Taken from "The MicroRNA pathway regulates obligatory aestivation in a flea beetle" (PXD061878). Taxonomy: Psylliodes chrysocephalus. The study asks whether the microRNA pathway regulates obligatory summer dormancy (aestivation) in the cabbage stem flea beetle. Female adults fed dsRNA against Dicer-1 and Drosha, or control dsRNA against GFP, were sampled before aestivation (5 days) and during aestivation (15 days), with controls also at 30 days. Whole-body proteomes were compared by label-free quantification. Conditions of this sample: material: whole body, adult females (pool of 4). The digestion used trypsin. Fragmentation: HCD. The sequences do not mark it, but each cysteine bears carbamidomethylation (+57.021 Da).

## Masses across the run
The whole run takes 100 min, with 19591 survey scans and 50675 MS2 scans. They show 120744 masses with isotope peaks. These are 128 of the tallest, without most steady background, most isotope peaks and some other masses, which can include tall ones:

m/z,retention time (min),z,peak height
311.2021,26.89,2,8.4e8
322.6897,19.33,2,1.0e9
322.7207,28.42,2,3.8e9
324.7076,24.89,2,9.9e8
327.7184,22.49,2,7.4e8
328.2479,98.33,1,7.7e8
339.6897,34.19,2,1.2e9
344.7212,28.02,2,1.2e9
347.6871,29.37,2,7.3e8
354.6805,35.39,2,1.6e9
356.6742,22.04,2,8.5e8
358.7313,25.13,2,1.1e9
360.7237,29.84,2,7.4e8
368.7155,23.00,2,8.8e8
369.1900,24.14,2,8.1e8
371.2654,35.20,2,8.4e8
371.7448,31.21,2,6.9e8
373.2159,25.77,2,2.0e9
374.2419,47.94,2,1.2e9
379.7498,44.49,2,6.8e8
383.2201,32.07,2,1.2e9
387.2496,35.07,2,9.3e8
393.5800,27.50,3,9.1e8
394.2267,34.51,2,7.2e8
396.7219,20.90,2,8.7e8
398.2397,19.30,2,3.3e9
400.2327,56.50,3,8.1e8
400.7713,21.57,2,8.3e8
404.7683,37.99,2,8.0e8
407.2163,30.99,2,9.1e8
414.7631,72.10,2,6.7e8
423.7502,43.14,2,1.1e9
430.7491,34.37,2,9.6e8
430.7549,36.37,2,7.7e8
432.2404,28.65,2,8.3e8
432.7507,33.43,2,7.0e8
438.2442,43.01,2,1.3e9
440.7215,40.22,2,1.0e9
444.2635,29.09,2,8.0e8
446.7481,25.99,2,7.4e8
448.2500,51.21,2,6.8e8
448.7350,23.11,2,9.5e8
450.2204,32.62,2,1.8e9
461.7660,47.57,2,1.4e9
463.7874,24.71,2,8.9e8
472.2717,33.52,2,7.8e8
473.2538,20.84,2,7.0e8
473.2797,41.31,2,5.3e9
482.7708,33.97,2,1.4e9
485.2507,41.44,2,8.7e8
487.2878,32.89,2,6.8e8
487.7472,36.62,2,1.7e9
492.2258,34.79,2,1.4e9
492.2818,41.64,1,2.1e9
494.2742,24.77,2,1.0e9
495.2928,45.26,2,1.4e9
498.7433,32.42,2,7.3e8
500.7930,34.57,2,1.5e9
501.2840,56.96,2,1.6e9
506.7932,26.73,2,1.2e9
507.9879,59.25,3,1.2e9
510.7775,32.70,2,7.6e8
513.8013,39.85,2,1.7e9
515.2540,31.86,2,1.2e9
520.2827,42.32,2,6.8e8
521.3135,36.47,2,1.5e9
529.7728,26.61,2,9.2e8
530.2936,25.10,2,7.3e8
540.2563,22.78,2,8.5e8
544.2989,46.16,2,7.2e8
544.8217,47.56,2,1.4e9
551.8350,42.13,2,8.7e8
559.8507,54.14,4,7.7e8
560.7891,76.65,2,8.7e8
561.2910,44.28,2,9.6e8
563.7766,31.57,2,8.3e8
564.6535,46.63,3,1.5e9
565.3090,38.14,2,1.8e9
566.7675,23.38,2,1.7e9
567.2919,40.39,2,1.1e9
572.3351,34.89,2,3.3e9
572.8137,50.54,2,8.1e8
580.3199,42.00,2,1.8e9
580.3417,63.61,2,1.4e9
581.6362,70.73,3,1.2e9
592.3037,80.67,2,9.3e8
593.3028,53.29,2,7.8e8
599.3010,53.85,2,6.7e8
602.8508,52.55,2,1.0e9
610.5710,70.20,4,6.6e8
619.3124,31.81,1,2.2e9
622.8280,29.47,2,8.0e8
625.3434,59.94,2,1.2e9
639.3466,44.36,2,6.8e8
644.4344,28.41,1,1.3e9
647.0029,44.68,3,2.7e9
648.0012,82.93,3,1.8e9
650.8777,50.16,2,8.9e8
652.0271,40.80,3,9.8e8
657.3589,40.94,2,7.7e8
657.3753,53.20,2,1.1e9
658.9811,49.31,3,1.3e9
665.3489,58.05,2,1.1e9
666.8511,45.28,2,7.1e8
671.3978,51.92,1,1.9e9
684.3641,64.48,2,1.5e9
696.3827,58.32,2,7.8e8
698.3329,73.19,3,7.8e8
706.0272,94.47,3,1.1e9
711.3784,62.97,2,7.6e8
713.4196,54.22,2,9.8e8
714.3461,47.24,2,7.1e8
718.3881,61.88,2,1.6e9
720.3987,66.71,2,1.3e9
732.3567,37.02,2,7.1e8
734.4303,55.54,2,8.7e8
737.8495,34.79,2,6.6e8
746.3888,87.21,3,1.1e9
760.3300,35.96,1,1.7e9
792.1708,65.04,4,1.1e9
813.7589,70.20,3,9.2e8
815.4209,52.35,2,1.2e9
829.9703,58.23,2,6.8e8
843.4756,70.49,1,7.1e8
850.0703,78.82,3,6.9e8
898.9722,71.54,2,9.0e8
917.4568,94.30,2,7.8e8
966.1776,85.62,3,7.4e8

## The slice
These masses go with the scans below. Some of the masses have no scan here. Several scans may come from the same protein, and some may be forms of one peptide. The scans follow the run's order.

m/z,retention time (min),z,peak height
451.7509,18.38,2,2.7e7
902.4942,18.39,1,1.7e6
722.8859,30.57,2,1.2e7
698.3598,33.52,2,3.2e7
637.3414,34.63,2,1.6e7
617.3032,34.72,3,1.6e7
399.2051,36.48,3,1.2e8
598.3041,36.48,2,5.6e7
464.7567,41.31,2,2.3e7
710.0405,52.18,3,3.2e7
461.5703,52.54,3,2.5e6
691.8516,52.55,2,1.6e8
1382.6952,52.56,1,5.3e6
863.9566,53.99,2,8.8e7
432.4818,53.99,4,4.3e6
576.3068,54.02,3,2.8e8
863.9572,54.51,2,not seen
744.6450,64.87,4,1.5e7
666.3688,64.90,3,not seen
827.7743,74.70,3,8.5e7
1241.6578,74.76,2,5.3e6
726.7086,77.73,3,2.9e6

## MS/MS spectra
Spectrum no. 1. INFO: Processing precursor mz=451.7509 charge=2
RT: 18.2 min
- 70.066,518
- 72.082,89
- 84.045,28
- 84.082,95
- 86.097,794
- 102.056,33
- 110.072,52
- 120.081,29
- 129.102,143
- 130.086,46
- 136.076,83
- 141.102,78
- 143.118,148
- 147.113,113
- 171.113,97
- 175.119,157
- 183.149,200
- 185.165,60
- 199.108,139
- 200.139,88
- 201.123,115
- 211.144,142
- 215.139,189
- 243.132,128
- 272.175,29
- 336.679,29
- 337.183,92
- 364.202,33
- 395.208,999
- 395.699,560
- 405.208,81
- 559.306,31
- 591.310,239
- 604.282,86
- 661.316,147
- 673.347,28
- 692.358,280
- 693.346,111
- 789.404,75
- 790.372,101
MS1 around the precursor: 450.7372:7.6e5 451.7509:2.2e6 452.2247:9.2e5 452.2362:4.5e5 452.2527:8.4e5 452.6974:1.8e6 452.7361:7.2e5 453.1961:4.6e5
Top hit: LPTSVTER
Estimated probability: 0.99
Source protein: C-1-tetrahydrofolate synthase, cytoplasmic (PSYICH_LOCUS15104, A0A9P0GLG2)
Fragment assignments: {"175.119": "y1", "405.208": "y3", "591.310": "y5", "692.358": "y6", "789.404": "y7", "395.208": "y7²⁺", "211.144": "b2", "183.149": "a2", "171.113": "internal PT-CO", "199.108": "internal PT", "201.123": "internal VT", "70.066": "imm. P", "72.082": "imm. V", "84.045": "imm. E-H2O", "86.097": "imm. L/I", "102.056": "imm. E"}

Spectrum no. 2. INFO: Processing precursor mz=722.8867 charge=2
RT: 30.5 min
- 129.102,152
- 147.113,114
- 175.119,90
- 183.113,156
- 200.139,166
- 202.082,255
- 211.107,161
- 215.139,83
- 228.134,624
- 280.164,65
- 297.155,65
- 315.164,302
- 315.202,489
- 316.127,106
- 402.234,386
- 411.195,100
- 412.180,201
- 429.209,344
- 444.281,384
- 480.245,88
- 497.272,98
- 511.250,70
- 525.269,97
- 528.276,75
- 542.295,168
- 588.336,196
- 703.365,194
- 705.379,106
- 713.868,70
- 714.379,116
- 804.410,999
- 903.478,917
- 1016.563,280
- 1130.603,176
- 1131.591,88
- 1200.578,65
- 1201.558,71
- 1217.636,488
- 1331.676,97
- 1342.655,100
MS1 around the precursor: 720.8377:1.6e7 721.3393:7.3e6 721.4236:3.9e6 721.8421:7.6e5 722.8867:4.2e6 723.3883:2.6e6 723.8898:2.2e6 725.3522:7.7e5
Top hit: INSNLVTDSVSPAK
Estimated probability: 0.99
Source protein: C-1-tetrahydrofolate synthase, cytoplasmic (PSYICH_LOCUS15104, A0A9P0GLG2)
Fragment assignments: {"147.113": "y1", "315.202": "y3", "402.234": "y4", "588.336": "y6", "703.365": "y7", "804.410": "y8", "903.478": "y9", "1016.563": "y10", "1130.603": "y11", "1217.636": "y12", "1331.676": "y13", "228.134": "b2", "315.164": "b3", "429.209": "b4", "542.295": "b5", "129.102": "y1-H2O", "211.107": "b2-NH3", "297.155": "b3-H2O", "411.195": "b4-H2O", "412.180": "b4-NH3", "525.269": "b5-NH3", "200.139": "a2", "714.379": "prec-NH3²⁺", "202.082": "internal NS", "316.127": "internal NSN"}

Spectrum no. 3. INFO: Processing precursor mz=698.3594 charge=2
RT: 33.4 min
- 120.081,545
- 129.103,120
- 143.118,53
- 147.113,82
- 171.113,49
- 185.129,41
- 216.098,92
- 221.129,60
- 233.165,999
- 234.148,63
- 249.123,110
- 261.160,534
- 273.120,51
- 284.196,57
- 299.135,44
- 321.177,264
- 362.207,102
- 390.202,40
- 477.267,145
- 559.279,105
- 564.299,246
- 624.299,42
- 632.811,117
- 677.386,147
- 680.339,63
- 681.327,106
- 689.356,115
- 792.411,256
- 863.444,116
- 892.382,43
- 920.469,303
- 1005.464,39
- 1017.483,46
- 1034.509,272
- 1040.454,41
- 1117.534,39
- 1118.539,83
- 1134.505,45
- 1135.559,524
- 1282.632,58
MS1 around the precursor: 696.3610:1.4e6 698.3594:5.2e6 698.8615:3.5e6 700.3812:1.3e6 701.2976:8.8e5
Top hit: IFTNGADLSGVSSK
Estimated probability: 0.99
Source protein: Serpin domain-containing protein (PSYICH_LOCUS5996, A0A9P0CN97)
Fragment assignments: {"147.113": "y1", "234.148": "y2", "321.177": "y3", "477.267": "y5", "564.299": "y6", "677.386": "y7", "792.411": "y8", "863.444": "y9", "920.469": "y10", "1034.509": "y11", "1135.559": "y12", "1282.632": "y13", "261.160": "b2", "362.207": "b3", "129.103": "y1-H2O", "1017.483": "y11-NH3", "1118.539": "y12-NH3", "559.279": "y12-H2O²⁺", "632.811": "y13-H2O²⁺", "233.165": "a2", "689.356": "prec-H2O²⁺", "216.098": "internal TN", "221.129": "internal FT-CO", "249.123": "internal FT", "273.120": "internal TNG", "120.081": "imm. F"}
Likely co-fragmented peptide: FLELCQEAQEK, 2+, precursor 697.84. Ions: b3 390.202, y7 892.382, y8 1005.464, y9 1134.505

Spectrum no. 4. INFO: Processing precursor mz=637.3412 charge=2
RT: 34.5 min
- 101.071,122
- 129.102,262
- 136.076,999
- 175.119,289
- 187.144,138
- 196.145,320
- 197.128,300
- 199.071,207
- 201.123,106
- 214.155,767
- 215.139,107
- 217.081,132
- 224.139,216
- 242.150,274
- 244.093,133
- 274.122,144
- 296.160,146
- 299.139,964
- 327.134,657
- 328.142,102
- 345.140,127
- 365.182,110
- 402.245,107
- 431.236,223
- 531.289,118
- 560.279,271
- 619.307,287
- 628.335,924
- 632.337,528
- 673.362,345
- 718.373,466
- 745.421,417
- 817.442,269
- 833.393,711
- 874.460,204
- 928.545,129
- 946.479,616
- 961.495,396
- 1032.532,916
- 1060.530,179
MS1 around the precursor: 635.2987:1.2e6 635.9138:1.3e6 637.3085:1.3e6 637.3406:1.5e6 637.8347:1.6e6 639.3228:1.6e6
Top hit: QIASEITENLR
Estimated probability: 0.99
Source protein: C-1-tetrahydrofolate synthase, cytoplasmic (PSYICH_LOCUS15104, A0A9P0GLG2)
Fragment assignments: {"175.119": "y1", "402.245": "y3", "531.289": "y4", "632.337": "y5", "745.421": "y6", "874.460": "y7", "961.495": "y8", "1032.532": "y9", "242.150": "b2", "224.139": "b2-H2O", "296.160": "b3-NH3", "101.071": "a1", "214.155": "a2", "628.335": "prec-H2O²⁺", "345.140": "internal TEN"}
Likely co-fragmented peptide: LTNEVVSDLER, 2+, precursor 637.83. Ions: b2 215.139, y5 619.307, y6 718.373, y7 817.442, y8 946.479, y9 1060.530

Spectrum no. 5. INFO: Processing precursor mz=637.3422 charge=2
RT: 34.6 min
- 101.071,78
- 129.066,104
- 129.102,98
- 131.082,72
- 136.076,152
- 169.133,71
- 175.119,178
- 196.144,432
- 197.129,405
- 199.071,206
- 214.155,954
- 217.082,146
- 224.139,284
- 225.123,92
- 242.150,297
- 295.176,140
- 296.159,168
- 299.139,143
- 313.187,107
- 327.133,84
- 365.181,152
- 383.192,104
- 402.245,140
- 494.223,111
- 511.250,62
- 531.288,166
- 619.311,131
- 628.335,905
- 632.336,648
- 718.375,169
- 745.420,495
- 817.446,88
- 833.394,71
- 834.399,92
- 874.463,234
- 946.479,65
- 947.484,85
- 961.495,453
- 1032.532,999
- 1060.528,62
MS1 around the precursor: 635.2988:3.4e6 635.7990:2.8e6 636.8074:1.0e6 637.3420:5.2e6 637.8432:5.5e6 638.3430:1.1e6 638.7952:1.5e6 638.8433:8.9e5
The same precursor as scan 4 and at about the same time. Shared peaks include scan 4's y1, y3, y4, y5, y6, y7, y8 and y9.
Top hit: QIASEITENLR
Estimated probability: 0.99
Source protein: C-1-tetrahydrofolate synthase, cytoplasmic (PSYICH_LOCUS15104, A0A9P0GLG2)
Fragment assignments: {"175.119": "y1", "402.245": "y3", "531.288": "y4", "632.336": "y5", "745.420": "y6", "874.463": "y7", "961.495": "y8", "1032.532": "y9", "242.150": "b2", "313.187": "b3", "224.139": "b2-H2O", "225.123": "b2-NH3", "295.176": "b3-H2O", "296.159": "b3-NH3", "383.192": "b4-NH3", "511.250": "b5-H2O", "101.071": "a1", "214.155": "a2", "628.335": "prec-H2O²⁺", "199.071": "internal SE-H2O", "217.082": "internal SE"}
Likely co-fragmented peptide: LTNEVVSDLER, 2+, precursor 637.83. Ions: y6 718.375, y7 817.446, y8 946.479, y9 1060.528

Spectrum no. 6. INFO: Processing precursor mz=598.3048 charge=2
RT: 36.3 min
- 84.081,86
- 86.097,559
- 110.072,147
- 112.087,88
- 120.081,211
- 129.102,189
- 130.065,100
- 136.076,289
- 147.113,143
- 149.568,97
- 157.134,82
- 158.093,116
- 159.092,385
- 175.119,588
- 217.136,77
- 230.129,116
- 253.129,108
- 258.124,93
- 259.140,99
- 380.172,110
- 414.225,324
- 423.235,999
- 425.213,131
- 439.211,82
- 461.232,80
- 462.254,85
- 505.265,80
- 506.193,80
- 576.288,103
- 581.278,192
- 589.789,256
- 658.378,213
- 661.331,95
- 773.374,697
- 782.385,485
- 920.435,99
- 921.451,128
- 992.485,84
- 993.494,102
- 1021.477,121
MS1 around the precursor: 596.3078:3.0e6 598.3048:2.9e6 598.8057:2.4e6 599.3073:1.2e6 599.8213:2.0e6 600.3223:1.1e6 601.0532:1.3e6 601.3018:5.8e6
Top hit: WARPFDFTR
Estimated probability: 0.99
Source protein: Serpin domain-containing protein (PSYICH_LOCUS5996, A0A9P0CN97)
Fragment assignments: {"175.119": "y1", "423.235": "y3", "782.385": "y6", "505.265": "y8²⁺", "258.124": "b2", "414.225": "b3", "773.374": "b6", "920.435": "b7", "158.093": "y1-NH3", "259.140": "y2-NH3", "921.451": "y7-NH3", "461.232": "y7-NH3²⁺", "230.129": "a2", "589.789": "prec-NH3²⁺", "112.087": "imm. R-NH3", "120.081": "imm. F", "159.092": "imm. W"}

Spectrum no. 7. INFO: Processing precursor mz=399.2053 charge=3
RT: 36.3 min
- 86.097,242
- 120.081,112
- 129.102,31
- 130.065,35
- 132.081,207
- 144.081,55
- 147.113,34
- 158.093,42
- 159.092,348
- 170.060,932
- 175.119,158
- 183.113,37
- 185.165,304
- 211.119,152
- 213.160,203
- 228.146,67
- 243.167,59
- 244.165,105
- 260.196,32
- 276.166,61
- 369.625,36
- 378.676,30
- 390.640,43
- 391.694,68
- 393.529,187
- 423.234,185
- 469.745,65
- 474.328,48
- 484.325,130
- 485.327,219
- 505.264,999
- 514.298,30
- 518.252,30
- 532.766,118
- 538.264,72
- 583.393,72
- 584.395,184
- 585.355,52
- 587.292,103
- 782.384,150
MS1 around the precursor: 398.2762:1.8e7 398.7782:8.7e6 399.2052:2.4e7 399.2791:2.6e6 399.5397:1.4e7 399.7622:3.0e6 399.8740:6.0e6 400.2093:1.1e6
Same neutral mass as scan 6, in a different charge state and at about the same time. The peaks in common include scan 6's y1, y3, y6 and y8²⁺.
Top hit: WARPFDFTR
Estimated probability: 0.99
Source protein: Serpin domain-containing protein (PSYICH_LOCUS5996, A0A9P0CN97)
Fragment assignments: {"175.119": "y1", "276.166": "y2", "423.234": "y3", "538.264": "y4", "782.384": "y6", "391.694": "y6²⁺", "469.745": "y7²⁺", "505.264": "y8²⁺", "158.093": "y1-NH3", "378.676": "b6-NH3²⁺", "393.529": "prec-NH3³⁺", "228.146": "internal AR", "120.081": "imm. F", "159.092": "imm. W"}

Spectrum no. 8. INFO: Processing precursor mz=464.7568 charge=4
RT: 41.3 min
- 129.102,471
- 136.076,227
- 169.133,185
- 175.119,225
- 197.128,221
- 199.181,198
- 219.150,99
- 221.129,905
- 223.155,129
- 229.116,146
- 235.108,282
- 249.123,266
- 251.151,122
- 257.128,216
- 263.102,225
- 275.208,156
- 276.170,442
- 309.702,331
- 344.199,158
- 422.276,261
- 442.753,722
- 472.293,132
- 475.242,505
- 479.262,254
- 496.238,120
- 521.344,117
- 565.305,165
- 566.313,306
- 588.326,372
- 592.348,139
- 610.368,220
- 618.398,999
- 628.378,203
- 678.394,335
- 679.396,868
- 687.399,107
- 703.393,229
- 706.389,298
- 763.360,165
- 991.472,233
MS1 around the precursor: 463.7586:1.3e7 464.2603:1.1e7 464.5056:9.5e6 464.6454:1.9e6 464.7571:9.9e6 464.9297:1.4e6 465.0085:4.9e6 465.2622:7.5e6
Top hit: FKQETEIDFVPVFKK via the M+1 peak
Estimated probability: 0.99
Source protein: Serpin domain-containing protein (PSYICH_LOCUS5996, A0A9P0CN97)
Fragment assignments: {"275.208": "y2", "422.276": "y3", "521.344": "y4", "618.398": "y5", "309.702": "y5²⁺", "276.170": "b2", "763.360": "b6", "991.472": "b8", "496.238": "b8²⁺", "129.102": "y1-H2O", "344.199": "internal FVP", "472.293": "internal PVFK"}

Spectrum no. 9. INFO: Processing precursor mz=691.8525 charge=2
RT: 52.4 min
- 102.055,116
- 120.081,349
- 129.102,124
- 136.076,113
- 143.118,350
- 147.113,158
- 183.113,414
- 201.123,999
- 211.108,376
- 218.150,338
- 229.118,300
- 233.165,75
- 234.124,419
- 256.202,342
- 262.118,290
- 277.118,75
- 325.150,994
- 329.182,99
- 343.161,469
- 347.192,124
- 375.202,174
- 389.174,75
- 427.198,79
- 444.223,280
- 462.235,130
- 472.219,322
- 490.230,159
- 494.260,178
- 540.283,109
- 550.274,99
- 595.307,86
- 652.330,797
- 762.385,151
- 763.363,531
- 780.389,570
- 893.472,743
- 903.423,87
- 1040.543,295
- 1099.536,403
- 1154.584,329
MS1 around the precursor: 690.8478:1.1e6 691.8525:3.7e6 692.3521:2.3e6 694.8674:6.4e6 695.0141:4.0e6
Top hit: EVNFLQGTFEAK
Estimated probability: 0.99
Source protein: Serpin domain-containing protein (PSYICH_LOCUS5996, A0A9P0CN97)
Fragment assignments: {"147.113": "y1", "218.150": "y2", "347.192": "y3", "494.260": "y4", "595.307": "y5", "652.330": "y6", "780.389": "y7", "893.472": "y8", "1040.543": "y9", "1154.584": "y10", "229.118": "b2", "343.161": "b3", "490.230": "b4", "129.102": "y1-H2O", "329.182": "y3-H2O", "762.385": "y7-H2O", "763.363": "y7-NH3", "211.108": "b2-H2O", "325.150": "b3-H2O", "472.219": "b4-H2O", "102.055": "a1", "201.123": "a2", "462.235": "a4", "234.124": "internal NF-CO", "262.118": "internal NF", "277.118": "internal FE", "375.202": "internal NFL", "120.081": "imm. F"}

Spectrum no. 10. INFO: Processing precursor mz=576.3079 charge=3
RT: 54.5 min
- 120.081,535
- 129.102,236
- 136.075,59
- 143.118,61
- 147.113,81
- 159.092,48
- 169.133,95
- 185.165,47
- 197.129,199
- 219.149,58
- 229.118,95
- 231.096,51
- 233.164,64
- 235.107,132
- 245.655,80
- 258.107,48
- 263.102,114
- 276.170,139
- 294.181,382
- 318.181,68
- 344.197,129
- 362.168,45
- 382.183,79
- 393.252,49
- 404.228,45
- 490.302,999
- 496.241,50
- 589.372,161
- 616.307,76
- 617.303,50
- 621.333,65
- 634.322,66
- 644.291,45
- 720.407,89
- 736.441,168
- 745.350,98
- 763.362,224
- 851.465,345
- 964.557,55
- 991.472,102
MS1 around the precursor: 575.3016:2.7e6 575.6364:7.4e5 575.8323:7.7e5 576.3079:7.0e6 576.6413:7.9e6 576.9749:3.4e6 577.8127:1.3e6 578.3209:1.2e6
Top hit: FKQETEIDFVPVFK
Estimated probability: 0.99
Source protein: Serpin domain-containing protein (PSYICH_LOCUS5996, A0A9P0CN97)
Fragment assignments: {"147.113": "y1", "294.181": "y2", "393.252": "y3", "197.129": "y3²⁺", "490.302": "y4", "245.655": "y4²⁺", "589.372": "y5", "736.441": "y6", "851.465": "y7", "964.557": "y8", "276.170": "b2", "404.228": "b3", "634.322": "b5", "763.362": "b6", "382.183": "b6²⁺", "991.472": "b8", "496.241": "b8²⁺", "129.102": "y1-H2O", "616.307": "b5-H2O", "745.350": "b6-H2O", "229.118": "internal ID", "231.096": "internal ET", "235.107": "internal DF-CO", "258.107": "internal QE", "263.102": "internal DF", "344.197": "internal FVP", "362.168": "internal DFV", "120.081": "imm. F"}

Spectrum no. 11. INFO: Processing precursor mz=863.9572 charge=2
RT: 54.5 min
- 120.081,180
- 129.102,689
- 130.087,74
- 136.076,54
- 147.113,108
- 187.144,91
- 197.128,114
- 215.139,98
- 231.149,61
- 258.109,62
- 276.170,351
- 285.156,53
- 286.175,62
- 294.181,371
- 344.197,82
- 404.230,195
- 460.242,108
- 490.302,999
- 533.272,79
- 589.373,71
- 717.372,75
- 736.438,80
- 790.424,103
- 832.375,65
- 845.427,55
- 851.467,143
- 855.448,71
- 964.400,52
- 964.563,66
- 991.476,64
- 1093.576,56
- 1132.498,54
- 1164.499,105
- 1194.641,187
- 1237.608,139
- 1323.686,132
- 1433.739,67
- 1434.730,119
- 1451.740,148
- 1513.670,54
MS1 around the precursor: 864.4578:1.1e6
Same neutral mass as scan 10, at another charge and at about the same time. Shared peaks include that scan's b3, b8, y1, y2, y4, y5, y6 and y7.
Top hit: FKQETEIDFVPVFK
Estimated probability: 0.99
Source protein: Serpin domain-containing protein (PSYICH_LOCUS5996, A0A9P0CN97)
Fragment assignments: {"147.113": "y1", "294.181": "y2", "490.302": "y4", "589.373": "y5", "736.438": "y6", "851.467": "y7", "1194.641": "y10", "1323.686": "y11", "1451.740": "y12", "790.424": "y13²⁺", "276.170": "b2", "404.230": "b3", "533.272": "b4", "991.476": "b8", "1237.608": "b10", "1433.739": "b12", "717.372": "b12²⁺", "129.102": "y1-H2O", "130.087": "y1-NH3", "1434.730": "y12-NH3", "855.448": "prec-NH3²⁺", "197.128": "internal VP", "258.109": "internal QE", "344.197": "internal FVP", "120.081": "imm. F"}

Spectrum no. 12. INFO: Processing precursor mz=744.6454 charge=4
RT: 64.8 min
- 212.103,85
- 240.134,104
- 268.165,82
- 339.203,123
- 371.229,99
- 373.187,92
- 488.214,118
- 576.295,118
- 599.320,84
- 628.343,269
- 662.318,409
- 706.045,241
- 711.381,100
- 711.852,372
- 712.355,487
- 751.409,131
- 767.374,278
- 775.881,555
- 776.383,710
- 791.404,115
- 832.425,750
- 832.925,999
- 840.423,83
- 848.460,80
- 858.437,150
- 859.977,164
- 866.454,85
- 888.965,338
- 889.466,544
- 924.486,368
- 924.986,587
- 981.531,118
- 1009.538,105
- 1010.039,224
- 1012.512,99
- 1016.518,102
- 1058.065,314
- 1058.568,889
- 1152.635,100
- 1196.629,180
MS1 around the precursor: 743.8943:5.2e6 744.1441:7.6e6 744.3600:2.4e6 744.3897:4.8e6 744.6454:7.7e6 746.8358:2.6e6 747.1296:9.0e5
Top hit: EKLPNFEPGLAILQVGDREDSNVYIR via the M+3 peak
Estimated probability: 0.90
Source protein: C-1-tetrahydrofolate synthase, cytoplasmic (PSYICH_LOCUS15104, A0A9P0GLG2)
Fragment assignments: {"751.409": "y6", "576.295": "y9²⁺", "662.318": "y11²⁺", "711.852": "y12²⁺", "775.881": "y13²⁺", "832.425": "y14²⁺", "888.965": "y15²⁺", "924.486": "y16²⁺", "1009.538": "y18²⁺", "1058.065": "y19²⁺", "371.229": "b3", "858.437": "b7", "1012.512": "b9", "1196.629": "b11", "767.374": "y13-NH3²⁺", "240.134": "b2-H2O", "711.381": "b6-H2O", "840.423": "b7-H2O", "212.103": "internal PN", "268.165": "internal PGL", "339.203": "internal PGLA", "488.214": "internal PNFE", "712.355": "y12²⁺ 13C", "776.383": "y13²⁺ 13C", "832.925": "y14²⁺ 13C", "889.466": "y15²⁺ 13C", "924.986": "y16²⁺ 13C", "1010.039": "y18²⁺ 13C", "1058.568": "y19²⁺ 13C"}

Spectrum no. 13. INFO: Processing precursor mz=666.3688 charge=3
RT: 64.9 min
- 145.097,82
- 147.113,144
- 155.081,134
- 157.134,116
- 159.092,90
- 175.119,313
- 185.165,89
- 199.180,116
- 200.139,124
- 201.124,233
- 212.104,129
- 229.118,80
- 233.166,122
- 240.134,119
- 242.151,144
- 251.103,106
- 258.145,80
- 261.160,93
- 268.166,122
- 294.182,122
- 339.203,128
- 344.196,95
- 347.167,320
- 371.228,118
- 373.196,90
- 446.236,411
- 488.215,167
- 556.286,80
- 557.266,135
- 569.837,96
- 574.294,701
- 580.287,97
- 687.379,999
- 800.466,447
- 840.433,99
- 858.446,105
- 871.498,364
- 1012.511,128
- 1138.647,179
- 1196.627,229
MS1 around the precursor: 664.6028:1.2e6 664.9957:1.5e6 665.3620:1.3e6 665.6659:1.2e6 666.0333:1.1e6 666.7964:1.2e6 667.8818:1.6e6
Top hit: EKLPNFEPGLAILQVGDR via the M+1 peak
Estimated probability: 0.99
Source protein: C-1-tetrahydrofolate synthase, cytoplasmic (PSYICH_LOCUS15104, A0A9P0GLG2)
Fragment assignments: {"175.119": "y1", "347.167": "y3", "446.236": "y4", "574.294": "y5", "687.379": "y6", "344.196": "y6²⁺", "800.466": "y7", "871.498": "y8", "1138.647": "y11", "569.837": "y11²⁺", "258.145": "b2", "371.228": "b3", "858.446": "b7", "1012.511": "b9", "1196.627": "b11", "556.286": "y5-H2O", "557.266": "y5-NH3", "240.134": "b2-H2O", "840.433": "b7-H2O", "155.081": "internal PG", "212.104": "internal PN", "242.151": "internal LQ", "268.166": "internal PGL", "339.203": "internal PGLA", "488.215": "internal PNFE"}

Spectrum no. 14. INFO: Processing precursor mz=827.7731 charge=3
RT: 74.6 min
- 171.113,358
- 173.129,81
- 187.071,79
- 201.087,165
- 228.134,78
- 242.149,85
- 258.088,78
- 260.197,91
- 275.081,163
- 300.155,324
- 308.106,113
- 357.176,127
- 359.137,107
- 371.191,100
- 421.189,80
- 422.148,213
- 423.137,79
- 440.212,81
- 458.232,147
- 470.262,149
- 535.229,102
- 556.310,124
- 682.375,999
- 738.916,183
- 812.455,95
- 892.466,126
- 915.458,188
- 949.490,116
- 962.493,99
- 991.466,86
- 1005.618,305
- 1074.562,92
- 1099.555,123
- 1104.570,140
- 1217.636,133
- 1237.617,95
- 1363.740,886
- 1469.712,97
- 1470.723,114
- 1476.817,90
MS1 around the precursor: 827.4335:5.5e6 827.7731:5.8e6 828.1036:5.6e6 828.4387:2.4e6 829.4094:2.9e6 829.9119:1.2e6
Top hit: VAIGELNCFLPCTPHGVIELIK via the M+1 peak
Estimated probability: 0.85
Source protein: C-1-tetrahydrofolate synthase, cytoplasmic (PSYICH_LOCUS15104, A0A9P0GLG2)
Fragment assignments: {"260.197": "y2", "1005.618": "y9", "1363.740": "y12", "682.375": "y12²⁺", "1476.817": "y13", "738.916": "y13²⁺", "812.455": "y14²⁺", "892.466": "y15²⁺", "949.490": "y16²⁺", "171.113": "b2", "470.262": "b5", "1099.555": "b10-H2O", "187.071": "internal GE", "228.134": "internal LN", "242.149": "internal AIG", "275.081": "internal NC", "300.155": "internal IGE", "308.106": "internal CF", "357.176": "internal ELN", "359.137": "internal PCT", "371.191": "internal AIGE", "421.189": "internal CFL", "422.148": "internal NCF"}

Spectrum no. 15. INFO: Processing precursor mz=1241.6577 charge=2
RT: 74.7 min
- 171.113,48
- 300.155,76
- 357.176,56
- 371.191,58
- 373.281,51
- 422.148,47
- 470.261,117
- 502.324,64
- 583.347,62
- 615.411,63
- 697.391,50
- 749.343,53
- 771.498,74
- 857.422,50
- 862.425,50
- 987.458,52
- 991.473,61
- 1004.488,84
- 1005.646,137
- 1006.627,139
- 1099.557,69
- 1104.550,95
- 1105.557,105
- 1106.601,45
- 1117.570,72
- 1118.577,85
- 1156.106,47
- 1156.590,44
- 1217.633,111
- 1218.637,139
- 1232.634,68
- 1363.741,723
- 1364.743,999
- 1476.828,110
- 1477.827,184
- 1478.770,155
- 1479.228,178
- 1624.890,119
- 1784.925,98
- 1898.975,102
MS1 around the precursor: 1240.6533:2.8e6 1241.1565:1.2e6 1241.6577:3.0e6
Top hit: VAIGELNCFLPCTPHGVIELIK via the M+2 peak
Estimated probability: 0.99
Source protein: C-1-tetrahydrofolate synthase, cytoplasmic (PSYICH_LOCUS15104, A0A9P0GLG2)
Fragment assignments: {"373.281": "y3", "502.324": "y4", "615.411": "y5", "771.498": "y7", "1363.741": "y12", "1476.828": "y13", "171.113": "b2", "470.261": "b5", "583.347": "b6", "697.391": "b7", "857.422": "b8", "1004.488": "b9", "1117.570": "b10", "987.458": "b9-NH3", "1099.557": "b10-H2O", "300.155": "internal IGE", "357.176": "internal ELN", "371.191": "internal AIGE", "422.148": "internal NCF", "1118.577": "b10 13C", "1364.743": "y12 13C", "1477.827": "y13 13C"}

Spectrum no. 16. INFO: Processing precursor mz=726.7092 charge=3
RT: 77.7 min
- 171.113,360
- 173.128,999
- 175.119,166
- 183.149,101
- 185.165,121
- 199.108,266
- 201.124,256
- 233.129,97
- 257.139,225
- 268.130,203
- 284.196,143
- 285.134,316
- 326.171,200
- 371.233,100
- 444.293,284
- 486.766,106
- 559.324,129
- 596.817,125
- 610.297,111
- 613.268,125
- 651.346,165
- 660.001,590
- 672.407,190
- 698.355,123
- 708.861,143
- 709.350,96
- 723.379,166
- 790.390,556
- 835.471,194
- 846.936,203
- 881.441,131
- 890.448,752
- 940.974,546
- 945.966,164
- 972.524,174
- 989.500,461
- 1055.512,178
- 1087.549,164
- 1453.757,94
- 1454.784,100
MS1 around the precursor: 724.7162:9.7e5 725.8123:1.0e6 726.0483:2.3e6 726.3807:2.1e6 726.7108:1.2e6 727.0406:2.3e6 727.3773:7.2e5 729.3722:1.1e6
Top hit: SLPTSIYDTLDHYIDVAVR
Estimated probability: 0.99
Source protein: Uncharacterized protein (PSYICH_LOCUS10224, A0A9P0CWY1)
Fragment assignments: {"175.119": "y1", "444.293": "y4", "559.324": "y5", "672.407": "y6", "835.471": "y7", "972.524": "y8", "486.766": "y8²⁺", "1087.549": "y9", "651.346": "y11²⁺", "708.861": "y12²⁺", "790.390": "y13²⁺", "846.936": "y14²⁺", "890.448": "y15²⁺", "940.974": "y16²⁺", "989.500": "y17²⁺", "660.001": "y17³⁺", "201.124": "b2", "881.441": "y15-H2O²⁺", "173.128": "a2", "171.113": "internal VA", "199.108": "internal PT"}

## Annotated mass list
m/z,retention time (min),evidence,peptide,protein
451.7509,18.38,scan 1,LPTSVTER,"C-1-tetrahydrofolate synthase, cytoplasmic (A0A9P0GLG2)"
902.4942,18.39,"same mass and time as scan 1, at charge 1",LPTSVTER,"C-1-tetrahydrofolate synthase, cytoplasmic (A0A9P0GLG2)"
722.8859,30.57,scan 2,INSNLVTDSVSPAK,"C-1-tetrahydrofolate synthase, cytoplasmic (A0A9P0GLG2)"
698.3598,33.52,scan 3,IFTNGADLSGVSSK,Serpin domain-containing protein (A0A9P0CN97)
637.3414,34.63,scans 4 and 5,QIASEITENLR,"C-1-tetrahydrofolate synthase, cytoplasmic (A0A9P0GLG2)"
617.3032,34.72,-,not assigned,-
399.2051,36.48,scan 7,WARPFDFTR,Serpin domain-containing protein (A0A9P0CN97)
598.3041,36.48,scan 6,WARPFDFTR,Serpin domain-containing protein (A0A9P0CN97)
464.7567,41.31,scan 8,FKQETEIDFVPVFKK via the M+1 peak,Serpin domain-containing protein (A0A9P0CN97)
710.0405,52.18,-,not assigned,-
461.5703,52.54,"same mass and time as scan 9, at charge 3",EVNFLQGTFEAK,Serpin domain-containing protein (A0A9P0CN97)
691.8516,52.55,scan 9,EVNFLQGTFEAK,Serpin domain-containing protein (A0A9P0CN97)
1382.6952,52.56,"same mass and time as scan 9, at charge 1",EVNFLQGTFEAK,Serpin domain-containing protein (A0A9P0CN97)
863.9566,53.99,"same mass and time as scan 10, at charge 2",FKQETEIDFVPVFK,Serpin domain-containing protein (A0A9P0CN97)
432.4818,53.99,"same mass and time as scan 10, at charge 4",FKQETEIDFVPVFK,Serpin domain-containing protein (A0A9P0CN97)
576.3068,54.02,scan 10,FKQETEIDFVPVFK,Serpin domain-containing protein (A0A9P0CN97)
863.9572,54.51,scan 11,FKQETEIDFVPVFK,Serpin domain-containing protein (A0A9P0CN97)
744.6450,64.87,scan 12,EKLPNFEPGLAILQVGDREDSNVYIR via the M+3 peak,"C-1-tetrahydrofolate synthase, cytoplasmic (A0A9P0GLG2)"
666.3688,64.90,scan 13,EKLPNFEPGLAILQVGDR via the M+1 peak,"C-1-tetrahydrofolate synthase, cytoplasmic (A0A9P0GLG2)"
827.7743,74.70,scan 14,VAIGELNCFLPCTPHGVIELIK via the M+1 peak,"C-1-tetrahydrofolate synthase, cytoplasmic (A0A9P0GLG2)"
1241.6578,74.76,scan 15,VAIGELNCFLPCTPHGVIELIK via the M+2 peak,"C-1-tetrahydrofolate synthase, cytoplasmic (A0A9P0GLG2)"
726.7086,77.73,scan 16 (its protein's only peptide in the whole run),SLPTSIYDTLDHYIDVAVR,Uncharacterized protein (A0A9P0CWY1) (rests on one peptide)

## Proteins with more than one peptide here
- Scans 1, 2, 4, 5, 12, 13, 14 and 15: 6 peptides of C-1-tetrahydrofolate synthase, cytoplasmic (PSYICH_LOCUS15104, A0A9P0GLG2). These scans cover residues 42-52, 60-85, 103-110, 140-153 and 166-187 of its 965 residues.
- Scans 3, 6, 7, 8, 9, 10 and 11: 5 peptides of Serpin domain-containing protein (PSYICH_LOCUS5996, A0A9P0CN97). These scans cover residues 193-201, 214-225, 287-301 and 307-320 of its 389 residues.